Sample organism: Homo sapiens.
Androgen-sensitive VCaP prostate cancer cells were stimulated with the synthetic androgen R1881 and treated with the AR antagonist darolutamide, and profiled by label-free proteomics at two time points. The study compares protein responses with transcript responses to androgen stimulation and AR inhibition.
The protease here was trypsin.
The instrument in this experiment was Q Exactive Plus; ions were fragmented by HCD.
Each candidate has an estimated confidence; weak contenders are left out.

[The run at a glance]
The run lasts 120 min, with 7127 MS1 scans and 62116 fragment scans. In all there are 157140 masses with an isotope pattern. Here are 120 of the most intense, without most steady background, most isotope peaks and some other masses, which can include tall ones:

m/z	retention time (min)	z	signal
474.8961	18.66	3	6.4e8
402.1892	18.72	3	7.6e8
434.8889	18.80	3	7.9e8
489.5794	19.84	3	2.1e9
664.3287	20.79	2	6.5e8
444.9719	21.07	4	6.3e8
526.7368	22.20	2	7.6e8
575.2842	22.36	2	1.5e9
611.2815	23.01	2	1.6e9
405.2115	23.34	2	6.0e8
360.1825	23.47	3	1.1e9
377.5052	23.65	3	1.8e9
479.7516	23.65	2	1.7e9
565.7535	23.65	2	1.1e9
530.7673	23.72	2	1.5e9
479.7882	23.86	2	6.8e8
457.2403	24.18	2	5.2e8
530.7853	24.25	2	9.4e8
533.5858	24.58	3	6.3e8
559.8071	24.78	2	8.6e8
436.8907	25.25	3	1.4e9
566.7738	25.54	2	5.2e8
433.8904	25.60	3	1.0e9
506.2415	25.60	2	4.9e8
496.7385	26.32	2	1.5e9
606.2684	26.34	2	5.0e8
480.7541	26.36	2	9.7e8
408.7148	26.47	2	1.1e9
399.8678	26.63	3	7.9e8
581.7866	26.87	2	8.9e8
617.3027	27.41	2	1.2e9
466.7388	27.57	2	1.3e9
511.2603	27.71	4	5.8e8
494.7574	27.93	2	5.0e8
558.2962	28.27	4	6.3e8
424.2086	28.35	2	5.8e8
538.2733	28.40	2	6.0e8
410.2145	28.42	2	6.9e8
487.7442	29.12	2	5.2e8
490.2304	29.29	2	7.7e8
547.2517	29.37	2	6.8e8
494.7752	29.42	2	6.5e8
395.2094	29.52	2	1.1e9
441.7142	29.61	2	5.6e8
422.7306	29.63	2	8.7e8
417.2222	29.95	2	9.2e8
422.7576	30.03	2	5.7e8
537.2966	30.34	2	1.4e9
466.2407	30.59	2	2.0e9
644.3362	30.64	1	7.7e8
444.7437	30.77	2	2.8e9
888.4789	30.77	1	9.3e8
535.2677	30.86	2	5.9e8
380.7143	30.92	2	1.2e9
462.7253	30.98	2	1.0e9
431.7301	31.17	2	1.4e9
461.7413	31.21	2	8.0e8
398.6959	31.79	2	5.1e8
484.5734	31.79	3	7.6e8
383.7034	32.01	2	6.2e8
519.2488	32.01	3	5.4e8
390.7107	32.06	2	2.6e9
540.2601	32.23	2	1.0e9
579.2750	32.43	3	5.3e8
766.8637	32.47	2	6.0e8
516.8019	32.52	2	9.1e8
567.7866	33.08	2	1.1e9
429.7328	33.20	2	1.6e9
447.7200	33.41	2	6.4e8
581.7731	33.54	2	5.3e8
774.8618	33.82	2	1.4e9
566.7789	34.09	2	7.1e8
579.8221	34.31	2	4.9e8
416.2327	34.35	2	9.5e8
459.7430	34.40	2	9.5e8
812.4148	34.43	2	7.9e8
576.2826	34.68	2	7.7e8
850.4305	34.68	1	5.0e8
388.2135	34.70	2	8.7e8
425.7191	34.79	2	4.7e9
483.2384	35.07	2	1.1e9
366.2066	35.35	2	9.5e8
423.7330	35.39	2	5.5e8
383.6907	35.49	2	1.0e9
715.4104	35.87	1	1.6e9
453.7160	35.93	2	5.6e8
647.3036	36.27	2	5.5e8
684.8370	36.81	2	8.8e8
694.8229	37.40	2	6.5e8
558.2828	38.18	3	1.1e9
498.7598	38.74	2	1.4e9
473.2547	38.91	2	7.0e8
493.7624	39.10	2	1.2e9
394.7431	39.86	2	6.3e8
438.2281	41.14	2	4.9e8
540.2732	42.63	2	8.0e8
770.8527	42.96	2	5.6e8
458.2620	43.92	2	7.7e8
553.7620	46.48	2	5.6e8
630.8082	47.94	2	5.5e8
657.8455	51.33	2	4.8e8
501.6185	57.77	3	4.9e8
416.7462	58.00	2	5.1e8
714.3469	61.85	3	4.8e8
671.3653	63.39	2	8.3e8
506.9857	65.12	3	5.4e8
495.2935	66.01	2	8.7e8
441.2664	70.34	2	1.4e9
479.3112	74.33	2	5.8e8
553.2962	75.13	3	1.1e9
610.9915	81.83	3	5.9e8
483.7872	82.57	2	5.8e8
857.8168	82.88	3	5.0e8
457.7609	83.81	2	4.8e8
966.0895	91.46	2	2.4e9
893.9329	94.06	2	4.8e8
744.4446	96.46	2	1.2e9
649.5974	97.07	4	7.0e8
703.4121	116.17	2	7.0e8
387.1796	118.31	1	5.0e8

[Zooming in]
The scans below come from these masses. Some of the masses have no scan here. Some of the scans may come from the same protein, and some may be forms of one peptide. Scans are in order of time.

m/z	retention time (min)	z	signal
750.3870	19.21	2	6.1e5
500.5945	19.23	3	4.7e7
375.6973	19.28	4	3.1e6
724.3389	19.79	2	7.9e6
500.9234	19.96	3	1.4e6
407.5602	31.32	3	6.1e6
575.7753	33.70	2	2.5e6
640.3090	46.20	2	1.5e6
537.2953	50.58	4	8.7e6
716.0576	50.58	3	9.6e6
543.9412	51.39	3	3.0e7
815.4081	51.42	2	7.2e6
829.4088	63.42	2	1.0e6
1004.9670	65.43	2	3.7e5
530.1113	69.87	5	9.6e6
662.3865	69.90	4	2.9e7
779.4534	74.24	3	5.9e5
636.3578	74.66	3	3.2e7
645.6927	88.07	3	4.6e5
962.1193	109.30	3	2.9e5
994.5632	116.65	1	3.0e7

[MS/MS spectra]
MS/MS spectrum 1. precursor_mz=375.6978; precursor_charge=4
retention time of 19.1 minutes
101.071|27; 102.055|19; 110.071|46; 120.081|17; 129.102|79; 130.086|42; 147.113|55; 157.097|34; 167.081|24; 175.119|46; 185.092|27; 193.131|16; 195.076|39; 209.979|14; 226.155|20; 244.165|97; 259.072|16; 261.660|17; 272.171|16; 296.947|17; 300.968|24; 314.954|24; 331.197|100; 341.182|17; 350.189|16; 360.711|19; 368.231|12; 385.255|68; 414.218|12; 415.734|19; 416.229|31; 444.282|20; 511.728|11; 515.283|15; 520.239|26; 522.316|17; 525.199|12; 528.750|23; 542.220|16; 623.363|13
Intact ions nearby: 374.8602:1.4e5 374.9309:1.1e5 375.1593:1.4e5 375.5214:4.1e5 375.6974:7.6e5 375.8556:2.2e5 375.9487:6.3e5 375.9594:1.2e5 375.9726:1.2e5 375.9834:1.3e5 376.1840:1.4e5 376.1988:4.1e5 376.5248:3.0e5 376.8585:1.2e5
Sequence: KKEEPSQNDISPK
Confidence in the match: 99%
Also possible: none close
From: Nucleolar RNA helicase 2 (DDX21, Q9NR30)
Peaks accounted for: 101.071: imm(Q); 102.055: imm(E); 129.102: b2^2; 130.086: y1-NH3; 147.113: y1; 157.097: y3-H2O^2; 167.081: PS-H2O internal; 185.092: PS internal; 226.155: y2-H2O; 244.165: y2; 331.197: y3; 341.182: b6-H2O^2; 350.189: b6^2; 368.231: b3-H2O; 414.218: b7^2; 444.282: y4; 515.283: b4; 520.239: b9-NH3^2; 528.750: b9^2; 542.220: PSQND internal

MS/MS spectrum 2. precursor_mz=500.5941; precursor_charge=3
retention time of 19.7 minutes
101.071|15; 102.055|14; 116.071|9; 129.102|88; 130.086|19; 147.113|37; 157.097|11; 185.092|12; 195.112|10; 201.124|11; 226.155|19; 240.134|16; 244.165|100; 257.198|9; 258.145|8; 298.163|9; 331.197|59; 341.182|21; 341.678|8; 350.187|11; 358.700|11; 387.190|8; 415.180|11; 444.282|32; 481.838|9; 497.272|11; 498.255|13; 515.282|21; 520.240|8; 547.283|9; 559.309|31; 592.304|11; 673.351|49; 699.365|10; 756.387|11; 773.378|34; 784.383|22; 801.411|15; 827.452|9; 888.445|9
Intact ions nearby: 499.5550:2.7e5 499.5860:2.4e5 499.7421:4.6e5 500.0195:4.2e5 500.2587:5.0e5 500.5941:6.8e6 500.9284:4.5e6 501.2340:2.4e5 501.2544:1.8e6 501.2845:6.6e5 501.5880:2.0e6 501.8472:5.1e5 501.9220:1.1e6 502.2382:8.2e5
The same neutral mass as scan 1, in a different charge state. Shared peaks include that scan's b2^2, b4, b6^2, y1, y2, y3 and y4.
Sequence: KKEEPSQNDISPK
Confidence in the match: 99%
Also possible: none close
From: Nucleolar RNA helicase 2 (DDX21, Q9NR30)
Peaks accounted for: 101.071: imm(Q); 102.055: imm(E); 129.102: b2^2; 130.086: y1-NH3; 147.113: y1; 157.097: y3-H2O^2; 185.092: PS internal; 201.124: IS internal; 226.155: y2-H2O; 244.165: y2; 257.198: b2; 258.145: b4^2; 331.197: y3; 341.182: b6-H2O^2; 350.187: b6^2; 387.190: KEE internal; 444.282: y4; 497.272: b4-H2O; 498.255: b4-NH3; 515.282: b4; 520.240: b9-NH3^2; 559.309: y5; 673.351: y6; 699.365: b6; 784.383: y7-NH3; 801.411: y7; 888.445: y8

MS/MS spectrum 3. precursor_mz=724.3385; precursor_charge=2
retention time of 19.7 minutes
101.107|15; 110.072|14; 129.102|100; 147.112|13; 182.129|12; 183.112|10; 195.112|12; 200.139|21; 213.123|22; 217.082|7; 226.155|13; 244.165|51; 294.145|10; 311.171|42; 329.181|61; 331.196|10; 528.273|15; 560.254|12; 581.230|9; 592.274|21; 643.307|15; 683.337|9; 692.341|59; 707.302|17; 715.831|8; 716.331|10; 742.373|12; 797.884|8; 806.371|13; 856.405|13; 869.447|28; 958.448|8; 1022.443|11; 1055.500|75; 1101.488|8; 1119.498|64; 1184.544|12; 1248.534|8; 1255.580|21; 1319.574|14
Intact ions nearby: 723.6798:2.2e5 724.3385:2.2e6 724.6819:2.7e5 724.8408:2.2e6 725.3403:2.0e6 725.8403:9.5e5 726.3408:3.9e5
Sequence: KAEPSEVDM[Oxidation]NSPK
Confidence in the match: 99%
Also possible: none close
From: Nucleolar RNA helicase 2 (DDX21, Q9NR30)
Peaks accounted for: 101.107: a1; 129.102: y1-H2O; 147.112: y1; 182.129: b2-H2O; 183.112: b2-NH3; 200.139: b2; 217.082: SE internal; 226.155: y2-H2O; 244.165: y2; 311.171: b3-H2O; 329.181: b3; 331.196: y3; 560.254: y10^2; 592.274: y5; 643.307: y6-CH4SO; 692.341: precursor-CH4SO^2; 707.302: y6; 715.831: precursor-NH3^2; 716.331: precursor-NH3^2 M+1; 742.373: y7-CH4SO; 806.371: y7; 856.405: b8; 958.448: y9-CH4SO; 1022.443: y9; 1055.500: y10-CH4SO; 1101.488: y10-H2O; 1119.498: y10; 1184.544: y11-CH4SO; 1248.534: y11; 1255.580: y12-CH4SO; 1319.574: y12

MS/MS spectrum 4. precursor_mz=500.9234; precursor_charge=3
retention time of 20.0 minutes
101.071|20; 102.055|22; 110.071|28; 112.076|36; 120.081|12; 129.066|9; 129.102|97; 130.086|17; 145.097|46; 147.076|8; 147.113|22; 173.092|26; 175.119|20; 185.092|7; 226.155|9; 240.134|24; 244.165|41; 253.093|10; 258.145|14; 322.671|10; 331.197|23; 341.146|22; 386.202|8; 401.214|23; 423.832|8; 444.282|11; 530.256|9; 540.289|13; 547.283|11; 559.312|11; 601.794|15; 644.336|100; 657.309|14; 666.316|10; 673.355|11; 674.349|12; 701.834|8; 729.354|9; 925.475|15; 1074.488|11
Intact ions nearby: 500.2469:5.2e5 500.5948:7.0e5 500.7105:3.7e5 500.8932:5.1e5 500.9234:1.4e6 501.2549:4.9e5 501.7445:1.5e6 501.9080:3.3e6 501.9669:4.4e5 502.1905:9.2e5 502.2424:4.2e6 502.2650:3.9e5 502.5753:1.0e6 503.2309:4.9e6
Compared with scan 1, the neutral mass is about 0.99 Da heavier. Shared peaks include scan 1's b2^2, y1, y2, y3 and y4.
Sequence: KKEEPSQ[Deamidated]NDISPK
Confidence in the match: 55%
Also possible: KKEEPSQN[Deamidated]DISPK (prob. 30%); KKEEPSQNDISPK as its M+1 isotope (prob. 5%)
From: Nucleolar RNA helicase 2 (DDX21, Q9NR30)
Peaks accounted for under the best match: 102.055: imm(E); 129.102: b2^2; 130.086: y1-NH3; 147.113: y1; 226.155: y2-H2O; 244.165: y2; 258.145: b4^2; 331.197: y3; 444.282: y4; 559.312: y5; 673.355: y6

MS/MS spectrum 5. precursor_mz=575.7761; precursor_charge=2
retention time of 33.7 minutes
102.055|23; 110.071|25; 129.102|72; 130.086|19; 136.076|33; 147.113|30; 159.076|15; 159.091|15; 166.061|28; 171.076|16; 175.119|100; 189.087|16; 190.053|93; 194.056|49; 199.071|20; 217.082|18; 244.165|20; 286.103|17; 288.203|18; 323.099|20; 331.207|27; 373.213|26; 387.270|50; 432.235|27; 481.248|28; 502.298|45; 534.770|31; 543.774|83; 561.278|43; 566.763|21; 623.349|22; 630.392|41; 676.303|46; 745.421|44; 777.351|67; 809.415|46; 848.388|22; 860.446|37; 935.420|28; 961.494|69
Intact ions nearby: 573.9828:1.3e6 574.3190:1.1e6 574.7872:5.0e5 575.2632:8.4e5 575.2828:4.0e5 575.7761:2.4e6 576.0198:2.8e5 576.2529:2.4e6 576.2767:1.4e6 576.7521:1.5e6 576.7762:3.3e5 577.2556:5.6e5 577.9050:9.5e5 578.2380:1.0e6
Sequence: [Acetyl]-M[Oxidation]TDDKDVLR
Confidence in the match: 99%
Also possible: none close
From: Autophagy protein 5 (ATG5, Q9H1Y0)
Peaks accounted for: 175.119: y1; 190.053: b1; 288.203: y2; 373.213: y6^2; 387.270: y3; 481.248: y8^2; 502.298: y4; 543.774: precursor-CH4SO^2; 566.763: precursor-H2O^2; 630.392: y5; 745.421: y6; 860.446: y7; 961.494: y8
Probable co-eluting peptide: ESSATDEAWR, charge 2, m/z 576.25; its peaks: 217.082: b2; 432.235: y3; 561.278: y4; 676.303: y5; 777.351: y6; 848.388: y7; 935.420: y8

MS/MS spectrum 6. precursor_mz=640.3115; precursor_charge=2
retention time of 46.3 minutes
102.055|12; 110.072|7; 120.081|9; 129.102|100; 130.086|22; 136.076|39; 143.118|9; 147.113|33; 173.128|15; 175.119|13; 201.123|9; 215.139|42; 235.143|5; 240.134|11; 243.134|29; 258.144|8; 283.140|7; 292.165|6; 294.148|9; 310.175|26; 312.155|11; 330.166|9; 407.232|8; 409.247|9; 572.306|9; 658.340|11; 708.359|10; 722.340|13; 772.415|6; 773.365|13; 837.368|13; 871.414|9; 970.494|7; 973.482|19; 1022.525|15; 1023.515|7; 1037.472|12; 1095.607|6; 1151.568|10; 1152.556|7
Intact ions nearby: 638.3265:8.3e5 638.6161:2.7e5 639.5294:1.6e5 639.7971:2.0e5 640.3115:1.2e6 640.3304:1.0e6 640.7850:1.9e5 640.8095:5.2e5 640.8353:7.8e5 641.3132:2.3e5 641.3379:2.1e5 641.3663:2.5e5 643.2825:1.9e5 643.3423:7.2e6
Sequence: LESLDGEELM[Oxidation]K
Confidence in the match: 99%
Also possible: none close
From: Armadillo-like helical domain-containing protein 3 (ARMH3, Q5T2E6)
Peaks accounted for: 102.055: imm(E); 129.102: y1-H2O; 130.086: y1-NH3; 147.113: y1; 215.139: a2; 243.134: b2; 294.148: y2; 312.155: b3-H2O; 330.166: b3; 407.232: y3; 658.340: y6-CH4SO; 722.340: y6; 773.365: y7-CH4SO; 837.368: y7; 973.482: y9-CH4SO; 1037.472: y9
Probable co-eluting peptide: KESYSIYVYK, charge 2, m/z 640.33; its peaks: 258.144: b2; 310.175: y2; 409.247: y3; 572.306: y4; 708.359: b6; 871.414: b7; 970.494: b8; 1022.525: y8; 1151.568: y9

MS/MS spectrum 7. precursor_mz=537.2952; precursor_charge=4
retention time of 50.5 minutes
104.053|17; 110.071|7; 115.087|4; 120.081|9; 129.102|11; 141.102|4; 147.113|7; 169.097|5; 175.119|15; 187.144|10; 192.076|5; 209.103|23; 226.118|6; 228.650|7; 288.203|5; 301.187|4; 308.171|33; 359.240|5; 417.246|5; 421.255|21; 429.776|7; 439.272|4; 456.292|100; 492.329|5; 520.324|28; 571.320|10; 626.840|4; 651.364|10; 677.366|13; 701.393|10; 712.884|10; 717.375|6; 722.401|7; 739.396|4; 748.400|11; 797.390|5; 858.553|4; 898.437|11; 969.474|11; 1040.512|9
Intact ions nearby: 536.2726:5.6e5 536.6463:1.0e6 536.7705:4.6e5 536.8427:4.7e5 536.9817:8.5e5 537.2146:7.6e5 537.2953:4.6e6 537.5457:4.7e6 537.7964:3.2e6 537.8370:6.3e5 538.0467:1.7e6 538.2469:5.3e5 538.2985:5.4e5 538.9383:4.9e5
Sequence: AHVIVMAATNRPNSIDPALR
Confidence in the match: 99%
Also possible: none close
From: Transitional endoplasmic reticulum ATPase (VCP, P55072)
Peaks accounted for: 104.053: imm(M); 110.071: imm(H); 141.102: PA-CO internal; 169.097: PA internal; 175.119: y1; 209.103: b2; 228.650: y4^2; 288.203: y2; 308.171: b3; 359.240: y3; 421.255: b4; 456.292: y4; 492.329: a5; 520.324: b5; 571.320: y5; 626.840: y11^2; 651.364: b6; 677.366: y12^2; 712.884: y13^2; 722.401: b7; 739.396: y14-H2O^2; 748.400: y14^2

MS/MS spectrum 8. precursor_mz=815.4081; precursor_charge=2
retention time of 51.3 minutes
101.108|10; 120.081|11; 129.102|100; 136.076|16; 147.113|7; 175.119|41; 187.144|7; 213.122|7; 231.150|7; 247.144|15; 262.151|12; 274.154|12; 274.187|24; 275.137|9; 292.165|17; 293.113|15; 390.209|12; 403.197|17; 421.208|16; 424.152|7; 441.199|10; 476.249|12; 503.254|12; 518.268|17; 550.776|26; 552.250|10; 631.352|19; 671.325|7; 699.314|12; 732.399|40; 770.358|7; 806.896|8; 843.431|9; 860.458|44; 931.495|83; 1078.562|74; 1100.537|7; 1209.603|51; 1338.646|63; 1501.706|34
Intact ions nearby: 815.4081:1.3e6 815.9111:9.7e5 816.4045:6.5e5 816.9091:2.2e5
Sequence: KYEMFAQTLQQSR
Confidence in the match: 99%
Also possible: none close
From: Transitional endoplasmic reticulum ATPase (VCP, P55072)
Peaks accounted for: 101.108: a1; 120.081: imm(F); 136.076: imm(Y); 175.119: y1; 262.151: y2; 274.154: b2-H2O; 275.137: b2-NH3; 292.165: b2; 293.113: YE internal; 390.209: y3; 403.197: b3-H2O; 421.208: b3; 424.152: YEM internal; 441.199: b7-NH3^2; 518.268: y4; 552.250: b4; 631.352: y5; 671.325: a5; 699.314: b5; 732.399: y6; 770.358: b6; 806.896: precursor-NH3^2; 843.431: y7-NH3; 860.458: y7; 931.495: y8; 1078.562: y9; 1209.603: y10; 1338.646: y11; 1501.706: y12

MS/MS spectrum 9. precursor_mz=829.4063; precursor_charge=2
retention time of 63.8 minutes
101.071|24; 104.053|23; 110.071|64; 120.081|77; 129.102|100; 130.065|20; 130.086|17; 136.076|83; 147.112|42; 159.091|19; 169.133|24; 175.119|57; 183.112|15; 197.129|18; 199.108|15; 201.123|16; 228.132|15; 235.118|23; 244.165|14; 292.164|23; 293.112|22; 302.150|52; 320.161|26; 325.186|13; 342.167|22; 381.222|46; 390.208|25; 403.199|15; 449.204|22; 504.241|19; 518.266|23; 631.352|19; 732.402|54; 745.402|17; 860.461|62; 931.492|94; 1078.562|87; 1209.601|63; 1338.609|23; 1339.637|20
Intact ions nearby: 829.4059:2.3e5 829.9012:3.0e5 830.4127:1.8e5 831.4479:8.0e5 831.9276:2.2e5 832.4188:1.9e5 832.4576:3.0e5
Sequence: [Formyl]-KYEMFAQTLQQSR
Confidence in the match: 25%
Also possible: K[Formyl]YEMFAQTLQQSR (prob. 10%); another sequence or form (prob. 65%)
Same sequence; the site is what is uncertain.
From: Transitional endoplasmic reticulum ATPase (VCP, P55072), if the peptide is right
Peaks accounted for under the best match: 101.071: imm(Q); 104.053: imm(M); 120.081: imm(F); 129.102: a1; 136.076: imm(Y); 175.119: y1; 292.164: a2; 293.112: YE internal; 302.150: b2-H2O; 320.161: b2; 390.208: y3; 449.204: b3; 518.266: y4; 631.352: y5; 732.402: y6; 860.461: y7; 931.492: y8; 1078.562: y9; 1209.601: y10

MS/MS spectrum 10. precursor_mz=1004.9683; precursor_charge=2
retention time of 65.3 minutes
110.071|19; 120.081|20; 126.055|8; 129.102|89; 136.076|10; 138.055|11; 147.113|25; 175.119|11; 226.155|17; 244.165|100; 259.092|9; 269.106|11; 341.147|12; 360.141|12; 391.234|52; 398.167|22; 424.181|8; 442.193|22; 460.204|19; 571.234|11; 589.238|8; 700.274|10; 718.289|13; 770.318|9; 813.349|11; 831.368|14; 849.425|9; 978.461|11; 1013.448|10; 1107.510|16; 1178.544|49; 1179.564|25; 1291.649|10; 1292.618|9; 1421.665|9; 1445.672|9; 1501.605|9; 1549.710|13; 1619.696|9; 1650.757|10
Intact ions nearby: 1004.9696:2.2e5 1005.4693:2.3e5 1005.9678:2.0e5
Sequence: [Formyl]-SDKTEEIAEEEETVFPK
Confidence in the match: 85%
Also possible: another sequence or form (prob. 15%)
From: Nucleolar RNA helicase 2 (DDX21, Q9NR30)
Peaks accounted for: 120.081: imm(F); 129.102: y1-H2O; 147.113: y1; 226.155: y2-H2O; 244.165: y2; 259.092: EE internal; 341.147: b3-H2O; 391.234: y3; 442.193: b4-H2O; 460.204: b4; 571.234: b5-H2O; 589.238: b5; 700.274: b6-H2O; 718.289: b6; 813.349: b7-H2O; 831.368: b7; 849.425: y7; 978.461: y8; 1013.448: b9-H2O; 1107.510: y9; 1178.544: y10; 1291.649: y11; 1501.605: b13-H2O; 1549.710: y13; 1650.757: y14

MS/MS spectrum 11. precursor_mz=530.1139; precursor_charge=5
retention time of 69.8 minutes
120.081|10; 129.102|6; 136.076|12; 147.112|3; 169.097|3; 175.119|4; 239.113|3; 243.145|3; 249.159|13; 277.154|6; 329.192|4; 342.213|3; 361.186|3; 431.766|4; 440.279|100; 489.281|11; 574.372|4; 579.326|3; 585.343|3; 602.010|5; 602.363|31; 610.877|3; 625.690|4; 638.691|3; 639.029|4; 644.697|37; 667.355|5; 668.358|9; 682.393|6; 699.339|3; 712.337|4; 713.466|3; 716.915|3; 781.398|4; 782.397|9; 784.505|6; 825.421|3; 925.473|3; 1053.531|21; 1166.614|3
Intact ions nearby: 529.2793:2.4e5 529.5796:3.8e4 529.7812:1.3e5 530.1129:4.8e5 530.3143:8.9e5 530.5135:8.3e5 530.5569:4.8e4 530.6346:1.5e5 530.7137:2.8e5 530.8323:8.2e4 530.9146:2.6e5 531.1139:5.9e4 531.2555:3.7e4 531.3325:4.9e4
Sequence: KNVFIIGATNRPDIIDPAILRPGR
Confidence in the match: 90%
Also possible: none close
From: Transitional endoplasmic reticulum ATPase (VCP, P55072)
Peaks accounted for: 120.081: imm(F); 169.097: PA internal; 175.119: y1; 243.145: b2; 329.192: y3; 342.213: b3; 361.186: NVF internal; 431.766: y8-NH3^2; 440.279: y8^2; 489.281: b4; 574.372: a5; 585.343: b5-NH3; 602.010: y16^3; 602.363: b5; 610.877: y11^2; 625.690: y17^3; 644.697: y18^3; 682.393: y19^3; 716.915: y13^2

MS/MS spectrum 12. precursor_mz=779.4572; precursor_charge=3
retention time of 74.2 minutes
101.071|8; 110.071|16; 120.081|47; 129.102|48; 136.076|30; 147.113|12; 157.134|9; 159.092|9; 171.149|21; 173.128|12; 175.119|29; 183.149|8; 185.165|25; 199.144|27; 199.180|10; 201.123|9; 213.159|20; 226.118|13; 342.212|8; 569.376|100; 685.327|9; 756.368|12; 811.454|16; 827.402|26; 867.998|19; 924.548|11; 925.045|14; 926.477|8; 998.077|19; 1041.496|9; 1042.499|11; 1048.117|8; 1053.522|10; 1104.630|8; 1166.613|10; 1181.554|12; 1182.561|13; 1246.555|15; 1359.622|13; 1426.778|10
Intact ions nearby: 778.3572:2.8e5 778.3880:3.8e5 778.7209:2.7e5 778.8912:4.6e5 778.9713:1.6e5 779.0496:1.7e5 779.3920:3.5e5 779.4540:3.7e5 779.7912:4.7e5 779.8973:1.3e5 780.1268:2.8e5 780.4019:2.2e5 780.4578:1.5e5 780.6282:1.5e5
Sequence: KNVFIIGATNRPDIIDPAILR
Confidence in the match: 90%
Also possible: none close
From: Transitional endoplasmic reticulum ATPase (VCP, P55072)
Peaks accounted for: 120.081: imm(F); 175.119: y1; 226.118: b2-NH3; 342.212: b3; 569.376: y5; 811.454: y15^2; 867.998: y16^2; 924.548: y17^2; 925.045: y17^2 M+1; 998.077: y18^2; 1104.630: y20^2; 1426.778: b13

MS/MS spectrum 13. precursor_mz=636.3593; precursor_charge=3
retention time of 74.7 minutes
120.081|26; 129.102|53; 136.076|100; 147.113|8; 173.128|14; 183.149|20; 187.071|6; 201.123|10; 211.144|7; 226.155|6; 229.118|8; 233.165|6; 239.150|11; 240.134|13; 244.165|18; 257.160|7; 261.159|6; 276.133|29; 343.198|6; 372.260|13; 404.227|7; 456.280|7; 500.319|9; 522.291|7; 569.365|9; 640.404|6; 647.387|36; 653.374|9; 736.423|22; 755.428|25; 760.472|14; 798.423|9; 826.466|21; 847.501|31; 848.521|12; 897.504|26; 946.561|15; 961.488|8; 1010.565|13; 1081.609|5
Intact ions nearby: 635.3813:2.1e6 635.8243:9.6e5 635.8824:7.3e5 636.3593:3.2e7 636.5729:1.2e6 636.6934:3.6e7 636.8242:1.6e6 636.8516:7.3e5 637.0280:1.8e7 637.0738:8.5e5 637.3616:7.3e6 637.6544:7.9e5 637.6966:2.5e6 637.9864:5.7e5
Sequence: KVDIIADAAYSIFQKPK
Confidence in the match: 99%
Also possible: none close
From: Hydroxysteroid dehydrogenase-like protein 2 (HSDL2, Q6YN16)
Peaks accounted for: 120.081: imm(F); 129.102: y1-H2O; 136.076: imm(Y); 147.113: y1; 173.128: SI-CO internal; 187.071: AD internal; 201.123: SI internal; 211.144: b2-NH3; 226.155: y2-H2O; 229.118: DI internal; 233.165: IF-CO internal; 244.165: y2; 257.160: QK internal; 261.159: IF internal; 276.133: FQ internal; 343.198: b3; 372.260: y3; 404.227: FQK internal; 456.280: b4; 500.319: y4; 569.365: b5; 640.404: b6; 647.387: y5; 755.428: b7; 760.472: y6; 826.466: b8; 847.501: y7; 897.504: b9; 1010.565: y8; 1081.609: y9
Probable co-eluting peptide: KHSQFIGYPITLFVEK, charge 3, m/z 636.35; its peaks: 522.291: y4; 736.423: y6; 798.423: b7; 946.561: y8; 961.488: b8

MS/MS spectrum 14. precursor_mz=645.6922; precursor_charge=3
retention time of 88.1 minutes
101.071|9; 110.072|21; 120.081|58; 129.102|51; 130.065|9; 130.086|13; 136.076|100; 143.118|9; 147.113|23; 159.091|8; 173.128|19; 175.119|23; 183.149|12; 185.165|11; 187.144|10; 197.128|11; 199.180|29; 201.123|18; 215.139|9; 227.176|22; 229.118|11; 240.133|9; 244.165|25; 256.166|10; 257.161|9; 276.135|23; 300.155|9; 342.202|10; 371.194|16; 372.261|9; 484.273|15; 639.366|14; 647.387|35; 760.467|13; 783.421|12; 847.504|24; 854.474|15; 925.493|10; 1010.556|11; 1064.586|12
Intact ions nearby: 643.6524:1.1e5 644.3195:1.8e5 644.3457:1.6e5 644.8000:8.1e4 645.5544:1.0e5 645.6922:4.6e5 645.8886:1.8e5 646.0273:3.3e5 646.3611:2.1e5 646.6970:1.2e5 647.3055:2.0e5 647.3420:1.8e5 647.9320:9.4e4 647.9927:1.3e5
Sequence: [Formyl]-KVDIIADAAYSIFQKPK
Confidence in the match: 45%
Also possible: K[Formyl]VDIIADAAYSIFQKPK (prob. 15%); another sequence or form (prob. 40%)
Same sequence; the site is what is uncertain.
From: Hydroxysteroid dehydrogenase-like protein 2 (HSDL2, Q6YN16), if the peptide is right
Peaks accounted for under the best match: 101.071: imm(Q); 120.081: imm(F); 129.102: a1; 130.086: y1-NH3; 136.076: imm(Y); 147.113: y1; 173.128: SI-CO internal; 199.180: II-CO internal; 201.123: SI internal; 227.176: II internal; 229.118: DI internal; 244.165: y2; 256.166: b2; 257.161: QK internal; 276.135: FQ internal; 300.155: IAD internal; 342.202: DII internal; 371.194: b3; 372.261: y3; 484.273: b4; 647.387: y5; 760.467: y6; 783.421: b7; 847.504: y7; 854.474: b8; 925.493: b9; 1010.556: y8; 1064.586: y9-NH3

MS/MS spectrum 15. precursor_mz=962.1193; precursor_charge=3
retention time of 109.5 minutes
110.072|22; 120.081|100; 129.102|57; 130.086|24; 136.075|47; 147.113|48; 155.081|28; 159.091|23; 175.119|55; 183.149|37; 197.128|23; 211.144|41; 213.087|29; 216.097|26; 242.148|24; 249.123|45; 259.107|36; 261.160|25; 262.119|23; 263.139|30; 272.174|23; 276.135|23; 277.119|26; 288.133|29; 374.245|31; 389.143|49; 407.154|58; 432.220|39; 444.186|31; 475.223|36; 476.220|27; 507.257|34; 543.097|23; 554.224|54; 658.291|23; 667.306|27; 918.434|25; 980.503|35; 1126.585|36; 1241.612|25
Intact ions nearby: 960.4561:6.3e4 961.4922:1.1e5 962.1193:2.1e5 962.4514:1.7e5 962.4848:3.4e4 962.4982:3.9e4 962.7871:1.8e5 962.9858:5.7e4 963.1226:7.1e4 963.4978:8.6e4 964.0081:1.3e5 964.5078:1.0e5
Sequence: no reliable match

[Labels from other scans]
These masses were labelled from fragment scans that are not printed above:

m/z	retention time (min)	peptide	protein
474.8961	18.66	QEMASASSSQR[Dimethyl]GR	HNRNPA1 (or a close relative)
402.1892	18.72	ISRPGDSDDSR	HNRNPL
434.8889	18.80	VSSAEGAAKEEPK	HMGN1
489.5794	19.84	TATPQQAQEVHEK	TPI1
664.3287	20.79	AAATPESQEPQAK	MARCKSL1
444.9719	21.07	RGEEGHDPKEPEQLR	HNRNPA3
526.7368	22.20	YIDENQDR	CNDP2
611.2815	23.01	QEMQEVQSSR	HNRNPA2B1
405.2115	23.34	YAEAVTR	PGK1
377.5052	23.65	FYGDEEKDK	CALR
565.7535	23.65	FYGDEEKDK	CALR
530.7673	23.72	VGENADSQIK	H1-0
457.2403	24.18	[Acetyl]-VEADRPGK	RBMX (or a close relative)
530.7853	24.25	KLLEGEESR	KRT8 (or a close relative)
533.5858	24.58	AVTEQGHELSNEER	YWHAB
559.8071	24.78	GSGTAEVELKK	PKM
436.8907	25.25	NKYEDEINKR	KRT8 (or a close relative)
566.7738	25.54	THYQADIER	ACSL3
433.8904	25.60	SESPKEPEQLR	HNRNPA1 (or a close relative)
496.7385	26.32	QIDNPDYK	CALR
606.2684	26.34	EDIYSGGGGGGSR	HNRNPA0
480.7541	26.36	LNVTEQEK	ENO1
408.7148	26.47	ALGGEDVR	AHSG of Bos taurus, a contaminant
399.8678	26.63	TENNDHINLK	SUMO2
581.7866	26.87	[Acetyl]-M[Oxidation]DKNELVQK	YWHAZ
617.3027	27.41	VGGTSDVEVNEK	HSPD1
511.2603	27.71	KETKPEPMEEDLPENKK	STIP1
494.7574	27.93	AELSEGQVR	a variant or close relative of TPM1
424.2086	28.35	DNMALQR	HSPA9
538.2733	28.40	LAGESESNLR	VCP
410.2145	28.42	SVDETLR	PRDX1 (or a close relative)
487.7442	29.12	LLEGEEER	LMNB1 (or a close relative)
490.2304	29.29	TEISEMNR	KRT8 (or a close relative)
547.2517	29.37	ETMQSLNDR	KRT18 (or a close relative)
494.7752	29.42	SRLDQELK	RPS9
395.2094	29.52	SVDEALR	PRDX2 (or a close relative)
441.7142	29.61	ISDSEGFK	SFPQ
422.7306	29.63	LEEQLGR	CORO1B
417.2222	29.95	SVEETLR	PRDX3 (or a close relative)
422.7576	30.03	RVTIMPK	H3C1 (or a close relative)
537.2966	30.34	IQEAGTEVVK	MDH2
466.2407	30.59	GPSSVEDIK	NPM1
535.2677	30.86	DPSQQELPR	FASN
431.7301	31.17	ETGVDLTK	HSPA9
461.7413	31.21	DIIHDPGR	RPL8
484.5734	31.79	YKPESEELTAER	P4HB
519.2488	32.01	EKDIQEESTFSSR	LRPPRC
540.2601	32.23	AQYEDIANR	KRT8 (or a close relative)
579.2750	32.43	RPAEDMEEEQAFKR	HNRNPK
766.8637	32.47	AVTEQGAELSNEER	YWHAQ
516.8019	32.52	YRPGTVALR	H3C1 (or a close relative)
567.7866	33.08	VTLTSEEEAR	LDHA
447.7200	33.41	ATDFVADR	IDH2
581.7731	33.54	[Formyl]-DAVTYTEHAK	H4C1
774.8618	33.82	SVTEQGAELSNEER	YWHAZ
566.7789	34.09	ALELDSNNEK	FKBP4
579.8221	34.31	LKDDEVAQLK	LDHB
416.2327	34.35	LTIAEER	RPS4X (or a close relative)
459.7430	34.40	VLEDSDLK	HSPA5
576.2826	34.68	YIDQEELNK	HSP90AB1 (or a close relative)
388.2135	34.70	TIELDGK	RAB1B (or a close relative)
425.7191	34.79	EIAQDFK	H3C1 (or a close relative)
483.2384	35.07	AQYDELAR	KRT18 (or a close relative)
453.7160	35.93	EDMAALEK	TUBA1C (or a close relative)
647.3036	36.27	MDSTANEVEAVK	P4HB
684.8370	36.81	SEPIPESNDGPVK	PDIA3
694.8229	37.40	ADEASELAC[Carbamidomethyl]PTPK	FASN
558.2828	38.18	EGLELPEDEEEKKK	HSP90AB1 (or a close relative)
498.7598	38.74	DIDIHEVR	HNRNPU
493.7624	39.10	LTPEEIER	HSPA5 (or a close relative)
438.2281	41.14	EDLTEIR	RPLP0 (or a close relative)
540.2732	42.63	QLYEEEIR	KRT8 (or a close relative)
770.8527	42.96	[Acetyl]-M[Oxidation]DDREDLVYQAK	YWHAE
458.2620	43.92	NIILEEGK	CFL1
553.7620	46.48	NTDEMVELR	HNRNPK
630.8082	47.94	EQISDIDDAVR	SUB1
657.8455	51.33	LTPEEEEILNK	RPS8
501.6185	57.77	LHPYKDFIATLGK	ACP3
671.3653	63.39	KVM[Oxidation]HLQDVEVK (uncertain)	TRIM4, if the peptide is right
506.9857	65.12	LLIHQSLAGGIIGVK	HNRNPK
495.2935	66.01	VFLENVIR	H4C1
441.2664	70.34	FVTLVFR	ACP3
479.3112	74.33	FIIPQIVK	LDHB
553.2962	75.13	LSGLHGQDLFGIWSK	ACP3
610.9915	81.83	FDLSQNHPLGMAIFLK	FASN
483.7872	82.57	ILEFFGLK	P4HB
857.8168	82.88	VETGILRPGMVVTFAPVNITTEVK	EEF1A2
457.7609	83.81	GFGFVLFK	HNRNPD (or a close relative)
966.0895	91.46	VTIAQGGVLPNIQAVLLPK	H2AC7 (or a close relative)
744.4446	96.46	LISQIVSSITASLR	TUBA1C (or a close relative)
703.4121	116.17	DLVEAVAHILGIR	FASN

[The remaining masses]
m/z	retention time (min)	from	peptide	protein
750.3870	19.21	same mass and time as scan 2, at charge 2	KKEEPSQNDISPK	DDX21
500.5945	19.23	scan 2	KKEEPSQNDISPK	DDX21
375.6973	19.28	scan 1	KKEEPSQNDISPK	DDX21
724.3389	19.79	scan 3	KAEPSEVDM[Oxidation]NSPK	DDX21
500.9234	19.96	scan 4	KKEEPSQ[Deamidated]NDISPK (modification uncertain)	DDX21
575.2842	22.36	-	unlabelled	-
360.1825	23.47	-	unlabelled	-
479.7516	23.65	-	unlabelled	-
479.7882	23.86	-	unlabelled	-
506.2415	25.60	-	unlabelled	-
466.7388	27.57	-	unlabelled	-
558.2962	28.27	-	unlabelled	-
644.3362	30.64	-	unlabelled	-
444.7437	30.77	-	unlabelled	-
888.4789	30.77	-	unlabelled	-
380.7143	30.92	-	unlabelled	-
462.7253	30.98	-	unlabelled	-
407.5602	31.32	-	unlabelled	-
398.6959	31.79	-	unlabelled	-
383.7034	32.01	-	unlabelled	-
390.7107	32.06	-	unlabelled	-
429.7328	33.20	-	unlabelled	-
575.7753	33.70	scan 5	[Acetyl]-M[Oxidation]TDDKDVLR	ATG5
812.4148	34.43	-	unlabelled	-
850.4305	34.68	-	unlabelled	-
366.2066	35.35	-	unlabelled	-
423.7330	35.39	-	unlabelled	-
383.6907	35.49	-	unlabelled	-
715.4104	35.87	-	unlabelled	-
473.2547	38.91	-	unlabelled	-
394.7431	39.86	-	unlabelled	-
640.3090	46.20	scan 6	LESLDGEELM[Oxidation]K	ARMH3
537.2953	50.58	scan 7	AHVIVMAATNRPNSIDPALR	VCP
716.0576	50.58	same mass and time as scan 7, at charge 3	AHVIVMAATNRPNSIDPALR	VCP
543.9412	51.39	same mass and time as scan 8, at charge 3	KYEMFAQTLQQSR	VCP
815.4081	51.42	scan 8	KYEMFAQTLQQSR	VCP
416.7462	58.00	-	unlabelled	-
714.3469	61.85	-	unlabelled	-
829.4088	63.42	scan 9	[Formyl]-KYEMFAQTLQQSR (only a guess)	VCP, if the peptide is right
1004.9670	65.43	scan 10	[Formyl]-SDKTEEIAEEEETVFPK	DDX21
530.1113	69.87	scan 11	KNVFIIGATNRPDIIDPAILRPGR	VCP
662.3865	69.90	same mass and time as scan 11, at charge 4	KNVFIIGATNRPDIIDPAILRPGR	VCP
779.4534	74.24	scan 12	KNVFIIGATNRPDIIDPAILR	VCP
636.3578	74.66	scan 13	KVDIIADAAYSIFQKPK	HSDL2
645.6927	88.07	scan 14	[Formyl]-KVDIIADAAYSIFQKPK (only a guess)	HSDL2, if the peptide is right
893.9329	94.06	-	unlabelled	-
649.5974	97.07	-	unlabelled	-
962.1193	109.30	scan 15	unlabelled	-
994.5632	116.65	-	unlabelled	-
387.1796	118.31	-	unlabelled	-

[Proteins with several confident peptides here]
- Scans 1, 2, 3, 4 and 10: 3 peptides of Nucleolar RNA helicase 2 (DDX21, Q9NR30). These scans cover residues 38-54, 61-73 and 79-91 of its 783 residues.
- Scans 7, 8, 11 and 12: 4 peptides of Transitional endoplasmic reticulum ATPase (VCP, P55072). These scans cover residues 339-358, 615-638 and 754-766 of its 806 residues. Scan 9 may belong here too.